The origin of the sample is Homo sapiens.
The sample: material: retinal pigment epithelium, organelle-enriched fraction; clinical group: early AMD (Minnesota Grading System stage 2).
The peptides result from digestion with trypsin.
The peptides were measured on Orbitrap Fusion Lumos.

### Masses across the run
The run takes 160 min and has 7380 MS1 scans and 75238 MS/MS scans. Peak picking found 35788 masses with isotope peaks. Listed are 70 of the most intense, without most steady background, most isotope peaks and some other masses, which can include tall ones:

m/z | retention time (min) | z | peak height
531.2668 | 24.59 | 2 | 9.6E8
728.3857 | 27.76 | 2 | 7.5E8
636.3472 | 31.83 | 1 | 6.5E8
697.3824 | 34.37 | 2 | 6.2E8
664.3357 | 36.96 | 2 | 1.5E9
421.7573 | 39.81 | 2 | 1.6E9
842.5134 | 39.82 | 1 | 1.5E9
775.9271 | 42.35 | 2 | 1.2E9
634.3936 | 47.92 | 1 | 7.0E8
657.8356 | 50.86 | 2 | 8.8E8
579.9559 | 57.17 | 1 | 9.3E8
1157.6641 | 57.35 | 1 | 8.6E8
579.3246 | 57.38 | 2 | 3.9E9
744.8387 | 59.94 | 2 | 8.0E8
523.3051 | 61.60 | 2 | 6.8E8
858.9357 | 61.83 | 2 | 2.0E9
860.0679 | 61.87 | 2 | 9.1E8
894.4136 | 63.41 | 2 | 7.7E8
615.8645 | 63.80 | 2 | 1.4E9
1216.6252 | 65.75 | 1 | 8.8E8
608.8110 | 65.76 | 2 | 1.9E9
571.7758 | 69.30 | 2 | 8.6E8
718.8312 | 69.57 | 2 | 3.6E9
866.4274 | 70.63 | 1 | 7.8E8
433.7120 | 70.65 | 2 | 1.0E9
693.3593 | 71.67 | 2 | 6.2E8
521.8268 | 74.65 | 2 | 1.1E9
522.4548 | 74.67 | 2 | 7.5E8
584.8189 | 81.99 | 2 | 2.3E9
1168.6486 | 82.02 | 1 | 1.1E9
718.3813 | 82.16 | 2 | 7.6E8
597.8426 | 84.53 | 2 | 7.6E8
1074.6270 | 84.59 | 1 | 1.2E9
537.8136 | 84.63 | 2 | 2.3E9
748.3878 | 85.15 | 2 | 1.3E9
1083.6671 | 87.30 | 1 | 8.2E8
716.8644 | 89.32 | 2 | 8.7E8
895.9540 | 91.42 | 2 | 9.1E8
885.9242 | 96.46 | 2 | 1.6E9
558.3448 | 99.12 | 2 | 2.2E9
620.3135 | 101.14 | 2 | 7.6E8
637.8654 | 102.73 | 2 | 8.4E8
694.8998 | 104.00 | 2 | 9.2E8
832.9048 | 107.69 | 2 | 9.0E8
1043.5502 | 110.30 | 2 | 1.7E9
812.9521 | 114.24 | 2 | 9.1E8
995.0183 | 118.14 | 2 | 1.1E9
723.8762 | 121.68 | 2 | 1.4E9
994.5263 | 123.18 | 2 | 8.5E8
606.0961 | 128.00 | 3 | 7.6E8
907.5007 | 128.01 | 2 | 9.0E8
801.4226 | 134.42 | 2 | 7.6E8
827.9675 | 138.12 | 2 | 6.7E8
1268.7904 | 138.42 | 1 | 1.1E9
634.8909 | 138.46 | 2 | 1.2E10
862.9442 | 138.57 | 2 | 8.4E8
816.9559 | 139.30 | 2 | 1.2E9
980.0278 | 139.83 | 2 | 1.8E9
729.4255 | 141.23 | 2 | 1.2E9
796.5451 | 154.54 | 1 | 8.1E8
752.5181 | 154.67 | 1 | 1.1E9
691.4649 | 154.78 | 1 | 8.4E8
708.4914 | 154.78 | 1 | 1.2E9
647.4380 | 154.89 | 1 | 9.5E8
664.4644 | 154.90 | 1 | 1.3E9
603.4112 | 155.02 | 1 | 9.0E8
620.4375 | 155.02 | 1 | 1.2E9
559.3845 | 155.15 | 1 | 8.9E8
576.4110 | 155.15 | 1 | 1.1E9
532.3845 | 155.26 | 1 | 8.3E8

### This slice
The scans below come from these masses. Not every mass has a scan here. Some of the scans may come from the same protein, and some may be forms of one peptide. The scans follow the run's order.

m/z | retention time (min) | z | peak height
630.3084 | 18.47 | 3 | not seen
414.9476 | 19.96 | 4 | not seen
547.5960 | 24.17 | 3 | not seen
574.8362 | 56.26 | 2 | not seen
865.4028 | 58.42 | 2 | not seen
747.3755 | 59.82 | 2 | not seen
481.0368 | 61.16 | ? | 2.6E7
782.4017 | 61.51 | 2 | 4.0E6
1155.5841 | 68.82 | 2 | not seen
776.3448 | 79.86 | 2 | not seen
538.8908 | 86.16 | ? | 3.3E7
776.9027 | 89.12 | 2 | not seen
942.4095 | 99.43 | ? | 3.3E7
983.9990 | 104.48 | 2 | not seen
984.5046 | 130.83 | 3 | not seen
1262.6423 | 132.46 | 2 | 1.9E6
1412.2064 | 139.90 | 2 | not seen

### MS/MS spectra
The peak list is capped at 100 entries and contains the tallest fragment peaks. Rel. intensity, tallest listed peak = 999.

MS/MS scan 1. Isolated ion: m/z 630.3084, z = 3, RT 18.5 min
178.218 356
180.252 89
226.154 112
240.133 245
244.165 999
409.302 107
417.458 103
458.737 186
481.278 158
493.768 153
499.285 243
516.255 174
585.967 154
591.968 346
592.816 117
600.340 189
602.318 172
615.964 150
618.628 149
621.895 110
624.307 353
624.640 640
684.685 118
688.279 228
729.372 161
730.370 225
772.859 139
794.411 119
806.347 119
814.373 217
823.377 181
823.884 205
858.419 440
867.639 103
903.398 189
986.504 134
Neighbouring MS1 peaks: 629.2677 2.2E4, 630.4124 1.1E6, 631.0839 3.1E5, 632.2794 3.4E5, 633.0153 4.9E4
Peptide candidates: none found

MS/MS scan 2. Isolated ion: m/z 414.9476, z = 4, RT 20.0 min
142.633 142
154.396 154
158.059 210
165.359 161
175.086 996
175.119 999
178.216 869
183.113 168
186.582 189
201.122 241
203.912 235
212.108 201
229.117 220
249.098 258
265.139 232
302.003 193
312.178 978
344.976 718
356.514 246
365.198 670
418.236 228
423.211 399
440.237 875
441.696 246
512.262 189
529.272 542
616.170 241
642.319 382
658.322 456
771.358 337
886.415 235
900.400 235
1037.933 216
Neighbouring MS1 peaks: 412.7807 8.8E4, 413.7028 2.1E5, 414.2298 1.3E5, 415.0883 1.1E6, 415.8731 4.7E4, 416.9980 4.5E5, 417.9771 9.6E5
Peptide candidates:
* RKEDEVEEW(+15.99)QHR - probable, 90%
Peak assignments: 175.12 is y1, 201.12 is int EV-CO, 212.11 is y3-NH3 2+, 229.12 is int EV, 265.14 is b4 2+, 312.18 is y2, 423.21 is y3-NH3, 440.24 is y3, 441.70 is y6-H2O 2+, 529.27 is b4, 642.32 is y4, 658.32 is b5, 771.36 is y5, 886.42 is b7, 900.40 is y6

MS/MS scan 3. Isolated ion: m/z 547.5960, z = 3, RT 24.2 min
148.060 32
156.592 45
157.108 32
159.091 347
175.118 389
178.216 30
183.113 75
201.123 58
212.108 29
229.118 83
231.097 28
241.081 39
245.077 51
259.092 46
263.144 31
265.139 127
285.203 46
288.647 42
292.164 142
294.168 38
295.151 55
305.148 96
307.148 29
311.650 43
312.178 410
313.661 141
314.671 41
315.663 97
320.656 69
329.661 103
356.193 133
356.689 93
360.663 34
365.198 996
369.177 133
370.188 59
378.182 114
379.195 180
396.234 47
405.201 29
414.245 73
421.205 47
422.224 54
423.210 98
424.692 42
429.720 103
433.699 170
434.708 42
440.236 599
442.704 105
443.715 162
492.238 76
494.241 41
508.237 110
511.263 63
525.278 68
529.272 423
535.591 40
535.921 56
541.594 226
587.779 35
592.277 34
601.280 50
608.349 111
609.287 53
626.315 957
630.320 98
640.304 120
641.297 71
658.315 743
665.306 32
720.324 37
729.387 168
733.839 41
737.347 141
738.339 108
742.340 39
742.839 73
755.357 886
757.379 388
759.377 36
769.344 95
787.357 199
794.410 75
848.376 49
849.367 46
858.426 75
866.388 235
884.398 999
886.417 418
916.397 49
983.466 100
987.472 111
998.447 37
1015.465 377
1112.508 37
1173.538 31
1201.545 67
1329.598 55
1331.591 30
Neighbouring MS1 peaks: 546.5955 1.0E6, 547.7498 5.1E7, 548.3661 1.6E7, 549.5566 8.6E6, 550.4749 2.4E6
Against scan 2, this peptide measures about 16.00 Da lighter. Recurring here: that scan's b4, b4 2+, b5, b7, y1, y2 and y3. Moved by the same mass: that scan's y4 to 626.32, y5 to 755.36, y6 to 884.40.
Peptide candidates:
* RKEDEVEEWQHR - confident, 99%
Peak assignments: 156.59 is y2 2+, 157.11 is y1-H2O, 159.09 is immonium W, 175.12 is y1, 201.12 is int EV-CO, 212.11 is y3-NH3 2+, 229.12 is int EV, 231.10 is int EE-CO, 241.08 is int EE-H2O, 245.08 is int ED, 259.09 is int EE, 265.14 is b4 2+, 285.20 is b2, 294.17 is y2-H2O, 295.15 is y2-NH3, 305.15 is y4-NH3 2+, 312.18 is y2, 313.66 is y4 2+, 320.66 is b5-H2O 2+, 329.66 is b5 2+, 369.18 is y5-H2O 2+, 370.19 is b6-H2O 2+, 378.18 is y5 2+, 379.20 is b6 2+, 396.23 is b3-H2O, 414.25 is b3, 422.22 is y3-H2O, 423.21 is y3-NH3, 433.70 is y6-H2O 2+, 434.71 is b7-H2O 2+, 440.24 is y3, 442.70 is y6 2+, 443.72 is b7 2+, 492.24 is y7 2+, 508.24 is b8 2+, 511.26 is b4-H2O, 529.27 is b4, 541.59 is precursor-H2O 3+, 592.28 is b9-H2O 2+, 601.28 is b9 2+, 609.29 is y4-NH3, 626.32 is y4, 630.32 is a5, 640.30 is b5-H2O, 658.32 is b5, 665.31 is b10 2+, 729.39 is a6, 733.84 is b11 2+, 737.35 is y5-H2O, 742.84 is y11 2+, 755.36 is y5, 757.38 is b6, 858.43 is a7, 866.39 is y6-H2O, 884.40 is y6, 886.42 is b7, 983.47 is y7, 987.47 is a8, 998.45 is b8-NH3, 1015.47 is b8, 1112.51 is y8, 1201.55 is b9, 1329.60 is b10

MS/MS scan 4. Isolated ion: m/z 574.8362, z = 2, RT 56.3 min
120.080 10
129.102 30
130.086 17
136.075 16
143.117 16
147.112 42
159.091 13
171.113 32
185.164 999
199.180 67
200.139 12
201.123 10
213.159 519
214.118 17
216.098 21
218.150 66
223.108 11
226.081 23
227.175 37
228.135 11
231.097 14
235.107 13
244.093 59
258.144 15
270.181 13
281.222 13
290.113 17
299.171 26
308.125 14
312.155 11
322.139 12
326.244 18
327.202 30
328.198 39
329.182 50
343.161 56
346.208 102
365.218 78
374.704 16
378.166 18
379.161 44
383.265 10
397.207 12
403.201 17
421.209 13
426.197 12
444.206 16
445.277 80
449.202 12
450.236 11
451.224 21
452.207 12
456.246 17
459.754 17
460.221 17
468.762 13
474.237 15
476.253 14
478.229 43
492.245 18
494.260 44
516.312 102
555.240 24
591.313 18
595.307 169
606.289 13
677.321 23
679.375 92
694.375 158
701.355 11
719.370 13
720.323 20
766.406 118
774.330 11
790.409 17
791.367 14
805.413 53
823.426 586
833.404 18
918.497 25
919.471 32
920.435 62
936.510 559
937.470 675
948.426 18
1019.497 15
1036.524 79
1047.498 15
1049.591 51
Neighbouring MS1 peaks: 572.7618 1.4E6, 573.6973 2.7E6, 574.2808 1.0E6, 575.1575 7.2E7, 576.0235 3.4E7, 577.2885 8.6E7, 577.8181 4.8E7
Peptide candidates:
* VLLGSYAVQAK - confident, 99%
Peak assignments: 129.10 is y1-H2O, 130.09 is y1-NH3, 136.08 is immonium Y, 143.12 is int LG-CO, 147.11 is y1, 171.11 is int LG, 185.16 is a2, 199.18 is int LL-CO, 200.14 is y2-H2O, 201.12 is y2-NH3, 213.16 is b2, 218.15 is y2, 227.18 is int LL, 228.14 is int VQ, 235.11 is int YA, 258.14 is int LGS, 290.11 is int GSY-H2O, 299.17 is int AVQ, 308.13 is int GSY, 322.14 is int SYA, 326.24 is b3, 328.20 is y3-H2O, 329.18 is y3-NH3, 346.21 is y3, 374.70 is y7-H2O 2+, 379.16 is int GSYA, 383.27 is b4, 421.21 is int LGSY, 445.28 is y4, 459.75 is y9-H2O 2+, 468.76 is y9 2+, 516.31 is y5, 679.38 is y6, 766.41 is y7, 805.41 is y8-H2O, 823.43 is y8, 918.50 is y9-H2O, 936.51 is y9, 1049.59 is y10

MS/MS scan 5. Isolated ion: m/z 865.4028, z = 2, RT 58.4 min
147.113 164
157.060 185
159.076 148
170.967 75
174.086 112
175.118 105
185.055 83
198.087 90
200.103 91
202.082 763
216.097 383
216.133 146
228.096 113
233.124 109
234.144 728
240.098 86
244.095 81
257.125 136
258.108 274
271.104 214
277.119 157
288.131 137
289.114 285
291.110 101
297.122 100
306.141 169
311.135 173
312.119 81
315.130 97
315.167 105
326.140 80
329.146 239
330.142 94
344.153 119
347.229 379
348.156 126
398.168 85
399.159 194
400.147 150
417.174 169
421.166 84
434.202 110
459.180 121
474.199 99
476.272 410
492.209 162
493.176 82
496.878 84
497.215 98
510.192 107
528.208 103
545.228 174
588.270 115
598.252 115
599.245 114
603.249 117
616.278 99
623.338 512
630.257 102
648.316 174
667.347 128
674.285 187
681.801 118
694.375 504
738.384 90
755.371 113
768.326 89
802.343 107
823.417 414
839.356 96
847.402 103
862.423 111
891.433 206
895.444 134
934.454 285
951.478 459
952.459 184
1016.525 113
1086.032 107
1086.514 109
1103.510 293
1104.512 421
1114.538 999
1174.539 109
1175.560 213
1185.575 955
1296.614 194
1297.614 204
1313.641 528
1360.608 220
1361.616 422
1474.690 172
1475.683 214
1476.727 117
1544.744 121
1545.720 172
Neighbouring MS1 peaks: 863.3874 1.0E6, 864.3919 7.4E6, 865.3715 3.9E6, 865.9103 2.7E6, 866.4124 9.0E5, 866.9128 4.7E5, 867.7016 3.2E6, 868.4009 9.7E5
Peptide candidates:
* SNSQQAYQEAFEISK - confident, 99%
Peak assignments: 147.11 is y1, 174.09 is a2, 185.06 is b2-NH3, 198.09 is int SQ-H2O, 200.10 is int QA, 202.08 is b2, 216.10 is int SQ, 216.13 is y2-H2O, 234.14 is y2, 240.10 is int QE-H2O, 257.13 is int QQ, 258.11 is int QE, 271.10 is b3-H2O, 277.12 is int FE, 289.11 is b3, 311.14 is int QEA-H2O, 329.15 is int QEA, 330.14 is int NSQ, 347.23 is y3, 348.16 is int EAF, 399.16 is b4-H2O, 400.15 is b4-NH3, 417.17 is b4, 476.27 is y4, 492.21 is int AYQE, 528.21 is b5-NH3, 545.23 is b5, 598.25 is b6-H2O, 599.25 is b6-NH3, 623.34 is y5, 648.32 is y11-H2O 2+, 694.38 is y6, 823.42 is y7, 934.45 is y8-NH3, 951.48 is y8, 1114.54 is y9, 1185.58 is y10, 1296.61 is y11-NH3, 1297.61 is y11-NH3 isotope, 1313.64 is y11

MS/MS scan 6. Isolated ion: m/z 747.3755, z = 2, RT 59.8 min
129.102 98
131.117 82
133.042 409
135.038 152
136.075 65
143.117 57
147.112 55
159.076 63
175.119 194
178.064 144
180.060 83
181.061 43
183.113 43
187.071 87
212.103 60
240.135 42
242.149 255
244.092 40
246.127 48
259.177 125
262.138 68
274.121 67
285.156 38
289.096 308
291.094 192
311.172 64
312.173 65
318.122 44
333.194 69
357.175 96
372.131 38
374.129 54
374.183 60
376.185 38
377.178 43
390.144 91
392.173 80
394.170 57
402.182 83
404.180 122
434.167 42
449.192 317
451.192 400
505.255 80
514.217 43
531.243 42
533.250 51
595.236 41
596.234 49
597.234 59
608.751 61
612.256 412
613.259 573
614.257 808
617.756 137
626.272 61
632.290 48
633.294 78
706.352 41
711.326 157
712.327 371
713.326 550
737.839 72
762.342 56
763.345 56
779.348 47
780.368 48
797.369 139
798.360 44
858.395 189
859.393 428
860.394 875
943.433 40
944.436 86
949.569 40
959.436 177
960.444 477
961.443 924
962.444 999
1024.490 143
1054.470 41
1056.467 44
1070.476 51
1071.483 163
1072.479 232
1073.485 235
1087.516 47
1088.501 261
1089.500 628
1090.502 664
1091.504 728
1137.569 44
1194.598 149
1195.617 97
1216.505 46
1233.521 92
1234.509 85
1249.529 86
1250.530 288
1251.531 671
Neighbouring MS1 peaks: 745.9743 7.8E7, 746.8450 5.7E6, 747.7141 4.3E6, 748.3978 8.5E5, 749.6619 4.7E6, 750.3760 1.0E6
Peptide candidates:
* DALGLNIYEKDDK - likely, 70%
* none of these - unlikely, 30%
Peak assignments: 129.10 is y1-H2O, 136.08 is immonium Y, 147.11 is y1, 159.08 is a2, 187.07 is b2, 262.14 is y2, 357.18 is b4, 505.26 is y4, 779.35 is y6-H2O, 797.37 is y6, 1024.49 is y8, 1137.57 is y9, 1194.60 is y10

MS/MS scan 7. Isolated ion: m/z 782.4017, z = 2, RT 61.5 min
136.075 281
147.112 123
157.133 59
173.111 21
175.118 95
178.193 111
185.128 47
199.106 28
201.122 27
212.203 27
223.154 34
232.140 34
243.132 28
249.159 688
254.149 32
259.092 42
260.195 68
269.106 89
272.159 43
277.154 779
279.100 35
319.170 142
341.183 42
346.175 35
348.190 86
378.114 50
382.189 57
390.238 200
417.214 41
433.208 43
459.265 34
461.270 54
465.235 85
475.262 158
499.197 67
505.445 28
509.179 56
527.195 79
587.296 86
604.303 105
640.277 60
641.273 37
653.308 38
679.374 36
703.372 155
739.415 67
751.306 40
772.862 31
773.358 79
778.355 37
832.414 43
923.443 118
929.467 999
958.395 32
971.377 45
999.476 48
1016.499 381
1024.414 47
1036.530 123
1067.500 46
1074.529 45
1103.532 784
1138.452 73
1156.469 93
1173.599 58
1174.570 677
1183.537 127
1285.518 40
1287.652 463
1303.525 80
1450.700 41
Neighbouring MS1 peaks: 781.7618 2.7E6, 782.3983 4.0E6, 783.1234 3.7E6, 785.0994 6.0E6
Peptide candidates:
* IYLASSPEVEGVSGR - confident, 99%
Peak assignments: 136.08 is immonium Y, 157.13 is int LA-CO, 175.12 is y1, 185.13 is int LA, 232.14 is y2, 249.16 is a2, 254.15 is int LAS-H2O, 272.16 is int LAS, 277.15 is b2, 319.17 is y3, 348.19 is int YLA, 390.24 is b3, 461.27 is b4, 465.24 is y9 2+, 475.26 is y5, 604.30 is y6, 703.37 is y7, 832.41 is y8, 929.47 is y9, 999.48 is y10-NH3, 1016.50 is y10, 1103.53 is y11, 1174.57 is y12, 1287.65 is y13, 1450.70 is y14

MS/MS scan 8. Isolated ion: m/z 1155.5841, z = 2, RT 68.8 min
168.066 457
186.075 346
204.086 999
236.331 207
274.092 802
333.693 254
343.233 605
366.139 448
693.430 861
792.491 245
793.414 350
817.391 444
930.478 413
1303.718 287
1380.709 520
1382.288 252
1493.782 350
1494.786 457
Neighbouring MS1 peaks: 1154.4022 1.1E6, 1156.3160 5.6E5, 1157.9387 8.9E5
Peptide candidates:
* KESEETIIQTDEDVPGPVPVK - probable, 90%
Peak assignments: 343.23 is y3, 693.43 is y7, 792.49 is y8, 817.39 is b7, 930.48 is b8, 1380.71 is y13, 1493.78 is y14, 1494.79 is y14 isotope

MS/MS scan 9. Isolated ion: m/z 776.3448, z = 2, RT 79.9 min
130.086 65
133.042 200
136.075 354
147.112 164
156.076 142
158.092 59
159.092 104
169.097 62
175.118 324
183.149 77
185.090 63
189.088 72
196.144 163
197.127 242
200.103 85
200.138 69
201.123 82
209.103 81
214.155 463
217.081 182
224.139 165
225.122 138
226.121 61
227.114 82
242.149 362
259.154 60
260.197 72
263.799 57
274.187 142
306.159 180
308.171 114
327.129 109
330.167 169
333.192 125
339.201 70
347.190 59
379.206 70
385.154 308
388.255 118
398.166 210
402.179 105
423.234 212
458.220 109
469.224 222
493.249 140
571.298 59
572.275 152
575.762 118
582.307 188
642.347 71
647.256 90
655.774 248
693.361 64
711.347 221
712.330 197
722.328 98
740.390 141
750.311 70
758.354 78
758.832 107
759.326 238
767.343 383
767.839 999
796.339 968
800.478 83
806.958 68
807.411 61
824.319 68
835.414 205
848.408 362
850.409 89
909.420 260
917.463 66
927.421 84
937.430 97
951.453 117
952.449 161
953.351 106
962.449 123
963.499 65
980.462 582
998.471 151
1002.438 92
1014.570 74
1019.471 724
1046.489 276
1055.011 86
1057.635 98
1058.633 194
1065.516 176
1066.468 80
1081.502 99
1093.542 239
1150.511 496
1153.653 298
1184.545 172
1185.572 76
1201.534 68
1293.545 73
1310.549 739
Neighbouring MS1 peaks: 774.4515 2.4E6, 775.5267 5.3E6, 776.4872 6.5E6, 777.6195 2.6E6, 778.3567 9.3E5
Peptide candidates:
* QLC(+57.02)MGNHELYMR - confident, 99%
Peak assignments: 133.04 is immonium C(cam), 136.08 is immonium Y, 158.09 is y1-NH3, 175.12 is y1, 214.16 is a2, 224.14 is b2-H2O, 225.12 is b2-NH3, 242.15 is b2, 306.16 is y2, 385.15 is b3-NH3, 402.18 is b3, 469.22 is y3, 575.76 is y9 2+, 582.31 is y4, 647.26 is y10-NH3 2+, 655.77 is y10 2+, 711.35 is y5, 767.34 is precursor-H2O 2+, 767.84 is precursor-NH3 2+, 824.32 is b7-NH3, 848.41 is y6, 953.35 is b8-NH3, 962.45 is y7, 1002.44 is y8-NH3, 1019.47 is y8, 1150.51 is y9, 1310.55 is y10

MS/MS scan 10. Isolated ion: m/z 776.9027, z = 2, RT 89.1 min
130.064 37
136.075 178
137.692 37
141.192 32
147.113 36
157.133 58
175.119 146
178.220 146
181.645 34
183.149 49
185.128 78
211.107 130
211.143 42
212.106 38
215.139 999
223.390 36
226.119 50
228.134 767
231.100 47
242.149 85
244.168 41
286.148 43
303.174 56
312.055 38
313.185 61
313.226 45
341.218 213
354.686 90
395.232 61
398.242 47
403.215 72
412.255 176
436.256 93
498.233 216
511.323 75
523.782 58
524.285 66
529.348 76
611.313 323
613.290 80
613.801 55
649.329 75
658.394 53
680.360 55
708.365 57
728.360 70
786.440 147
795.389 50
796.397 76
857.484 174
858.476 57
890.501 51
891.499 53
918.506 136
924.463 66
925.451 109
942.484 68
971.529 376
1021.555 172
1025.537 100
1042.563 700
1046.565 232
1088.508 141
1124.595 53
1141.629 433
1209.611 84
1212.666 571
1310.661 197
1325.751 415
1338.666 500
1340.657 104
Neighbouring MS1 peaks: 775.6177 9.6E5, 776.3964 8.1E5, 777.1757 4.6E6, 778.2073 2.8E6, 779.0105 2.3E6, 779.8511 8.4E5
Peptide candidates:
* ERPDLPPIQYEPV - confident, 98%
Peak assignments: 136.08 is immonium Y, 215.14 is y2, 286.15 is b2, 354.69 is b6 2+, 403.22 is b7 2+, 436.26 is int PPIQ, 498.23 is b4, 523.78 is b9 2+, 524.29 is b9 2+ isotope, 611.31 is b5, 708.37 is b6, 728.36 is int PPIQYE, 890.50 is a8, 891.50 is a8 isotope, 918.51 is b8, 925.45 is y8-NH3, 942.48 is y8, 1046.57 is b9, 1209.61 is b10, 1310.66 is a11, 1338.67 is b11

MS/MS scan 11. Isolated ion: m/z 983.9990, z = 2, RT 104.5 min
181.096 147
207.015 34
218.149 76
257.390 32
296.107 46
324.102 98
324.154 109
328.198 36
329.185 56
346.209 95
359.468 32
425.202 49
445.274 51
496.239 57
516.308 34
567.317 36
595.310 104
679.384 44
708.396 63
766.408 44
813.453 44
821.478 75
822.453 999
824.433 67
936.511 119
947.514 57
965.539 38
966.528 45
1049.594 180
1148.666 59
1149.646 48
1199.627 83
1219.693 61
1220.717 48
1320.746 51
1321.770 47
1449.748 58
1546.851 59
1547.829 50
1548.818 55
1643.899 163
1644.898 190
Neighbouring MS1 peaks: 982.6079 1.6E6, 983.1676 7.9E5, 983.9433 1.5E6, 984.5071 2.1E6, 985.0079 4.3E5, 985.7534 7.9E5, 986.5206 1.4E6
Against scan 4, the neutral mass is about 818.33 Da heavier. Shared peaks include scan 4's y2, y3, y4, y5, y6, y7, y9 and y10.
Peptide candidates:
* YC(+57.02)PPETAVLLGSYAVQAK - confident, 99%
Peak assignments: 218.15 is y2, 296.11 is a2, 324.10 is b2, 324.15 is int PPE, 328.20 is y3-H2O, 329.19 is y3-NH3, 346.21 is y3, 425.20 is int PPET, 445.27 is y4, 496.24 is int PPETA, 516.31 is y5, 595.31 is int PPETAV, 679.38 is y6, 766.41 is y7, 813.45 is y16-H2O 2+, 822.45 is y16 2+, 936.51 is y9, 1049.59 is y10, 1148.67 is y11, 1219.69 is y12, 1320.75 is y13, 1546.85 is y15, 1643.90 is y16, 1644.90 is y16 isotope

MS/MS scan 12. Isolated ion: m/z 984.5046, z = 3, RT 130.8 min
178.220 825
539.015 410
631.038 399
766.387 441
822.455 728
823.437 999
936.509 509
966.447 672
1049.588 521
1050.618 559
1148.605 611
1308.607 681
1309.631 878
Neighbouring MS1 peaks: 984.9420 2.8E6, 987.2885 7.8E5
Against scan 11, this peptide measures about 984.51 Da heavier. The peaks in common include that scan's y9, y10 and y16 2+. Shifted by that mass: that scan's b2 to 1308.61 (b11 here).
Peptide candidates:
* KEGILSDEIYC(+57.02)PPETAVLLGSYAVQAK - possible, 60%
* none of these - possible, 40%
Peak assignments: 822.46 is y16 2+, 823.44 is y8, 936.51 is y9, 1049.59 is y10, 1148.61 is b10, 1308.61 is b11

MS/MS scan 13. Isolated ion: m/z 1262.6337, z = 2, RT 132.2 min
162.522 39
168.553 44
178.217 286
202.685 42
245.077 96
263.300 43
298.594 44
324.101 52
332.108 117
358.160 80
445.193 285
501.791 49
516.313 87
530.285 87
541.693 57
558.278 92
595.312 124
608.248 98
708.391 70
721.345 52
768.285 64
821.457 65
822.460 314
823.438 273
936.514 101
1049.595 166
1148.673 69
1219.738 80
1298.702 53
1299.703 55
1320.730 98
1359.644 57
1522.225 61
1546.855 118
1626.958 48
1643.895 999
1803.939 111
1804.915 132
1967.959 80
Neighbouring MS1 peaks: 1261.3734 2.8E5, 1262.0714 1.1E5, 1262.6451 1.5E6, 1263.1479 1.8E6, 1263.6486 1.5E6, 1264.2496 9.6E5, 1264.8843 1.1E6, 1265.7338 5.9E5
Relative to scan 11, the neutral mass is about 557.27 Da heavier. Shared peaks include that scan's y5, y9, y10, y11, y13, y15, y16 and y16 2+.
Peptide candidates:
* LSDEIYC(+57.02)PPETAVLLGSYAVQAK - confident, 99%
Peak assignments: 245.08 is int DE, 324.10 is int YC(+57.02), 332.11 is int SDE, 358.16 is int DEI, 445.19 is b4, 516.31 is y5, 530.29 is a5, 558.28 is b5, 595.31 is int PPETAV, 721.35 is b6, 822.46 is y16 2+, 823.44 is y8, 936.51 is y9, 1049.60 is y10, 1148.67 is y11, 1320.73 is y13, 1546.86 is y15, 1643.90 is y16, 1803.94 is y17

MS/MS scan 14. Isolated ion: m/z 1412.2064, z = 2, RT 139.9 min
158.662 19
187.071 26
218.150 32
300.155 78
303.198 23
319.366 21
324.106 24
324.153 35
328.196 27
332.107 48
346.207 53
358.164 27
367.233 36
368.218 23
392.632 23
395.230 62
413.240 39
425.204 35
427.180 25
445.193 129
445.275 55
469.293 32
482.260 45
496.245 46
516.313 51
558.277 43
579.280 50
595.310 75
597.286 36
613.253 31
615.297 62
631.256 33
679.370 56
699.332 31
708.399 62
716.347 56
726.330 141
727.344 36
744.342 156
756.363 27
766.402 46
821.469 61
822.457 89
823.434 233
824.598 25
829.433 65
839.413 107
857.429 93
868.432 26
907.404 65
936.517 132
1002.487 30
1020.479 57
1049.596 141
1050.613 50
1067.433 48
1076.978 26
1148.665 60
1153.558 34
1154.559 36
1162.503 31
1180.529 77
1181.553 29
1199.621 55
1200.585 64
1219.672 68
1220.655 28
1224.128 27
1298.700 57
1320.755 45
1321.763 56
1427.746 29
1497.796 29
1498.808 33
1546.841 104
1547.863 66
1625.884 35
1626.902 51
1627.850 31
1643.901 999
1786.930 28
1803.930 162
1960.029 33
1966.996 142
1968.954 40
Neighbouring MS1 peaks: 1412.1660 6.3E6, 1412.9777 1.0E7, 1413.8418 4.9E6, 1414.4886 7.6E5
Compared with scan 13, this peptide measures about 299.15 Da heavier. Recurring here: that scan's y9, y10, y11, y13, y15, y16, y16 2+ and y17. Shifted by that mass: scan 13's b4 to 744.34 (b7 here), b5 to 857.43 (b8 here), b6 to 1020.48 (b9 here).
Peptide candidates:
* EGILSDEIYC(+57.02)PPETAVLLGSYAVQAK - confident, 99%
Peak assignments: 187.07 is b2, 218.15 is y2, 300.16 is b3, 324.15 is int PPE, 328.20 is y3-H2O, 332.11 is int SDE, 346.21 is y3, 358.16 is int DEI, 395.23 is b4-H2O, 413.24 is b4, 425.20 is int PPET, 445.19 is int LSDE, 445.28 is y4, 482.26 is b5-H2O, 516.31 is y5, 595.31 is int PPETAV, 597.29 is b6-H2O, 615.30 is b6, 679.37 is y6, 716.35 is a7, 726.33 is b7-H2O, 744.34 is b7, 766.40 is y7, 822.46 is y16 2+, 823.43 is y8, 829.43 is a8, 839.41 is b8-H2O, 857.43 is b8, 936.52 is y9, 1002.49 is b9-H2O, 1020.48 is b9, 1049.60 is y10, 1148.67 is y11, 1153.56 is y21-H2O 2+, 1162.50 is b10-H2O, 1180.53 is b10, 1320.76 is y13, 1321.76 is y13 isotope, 1546.84 is y15, 1625.88 is y16-H2O, 1643.90 is y16, 1786.93 is y17-NH3, 1803.93 is y17, 1967.00 is y18

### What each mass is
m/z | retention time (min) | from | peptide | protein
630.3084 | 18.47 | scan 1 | unassigned | -
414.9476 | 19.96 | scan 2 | RKEDEVEEW(+15.99)QHR | EZR
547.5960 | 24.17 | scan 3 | RKEDEVEEWQHR | EZR
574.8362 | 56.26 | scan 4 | VLLGSYAVQAK | EZR
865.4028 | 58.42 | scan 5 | SNSQQAYQEAFEISK | YWHAB
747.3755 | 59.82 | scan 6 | DALGLNIYEKDDK (uncertain) | EZR, if the peptide is right
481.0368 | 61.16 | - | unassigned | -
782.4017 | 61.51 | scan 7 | IYLASSPEVEGVSGR | RDH14
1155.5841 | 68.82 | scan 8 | KESEETIIQTDEDVPGPVPVK | PTPRK
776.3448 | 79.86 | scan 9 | QLC(+57.02)MGNHELYMR | EZR
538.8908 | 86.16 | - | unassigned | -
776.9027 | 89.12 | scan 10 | ERPDLPPIQYEPV | SEC23A
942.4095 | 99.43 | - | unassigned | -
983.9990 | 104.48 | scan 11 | YC(+57.02)PPETAVLLGSYAVQAK | EZR
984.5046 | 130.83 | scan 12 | KEGILSDEIYC(+57.02)PPETAVLLGSYAVQAK (uncertain) | EZR, if the peptide is right
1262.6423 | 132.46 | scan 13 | LSDEIYC(+57.02)PPETAVLLGSYAVQAK | EZR
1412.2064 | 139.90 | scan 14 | EGILSDEIYC(+57.02)PPETAVLLGSYAVQAK | EZR

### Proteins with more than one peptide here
- Scans 2, 3, 4, 9, 11, 13 and 14: 6 peptides of Ezrin (EZR, P15311). These scans cover residues 108-133, 282-293 and 437-448 of its 586 residues. Scans 6 and 12 may belong here too.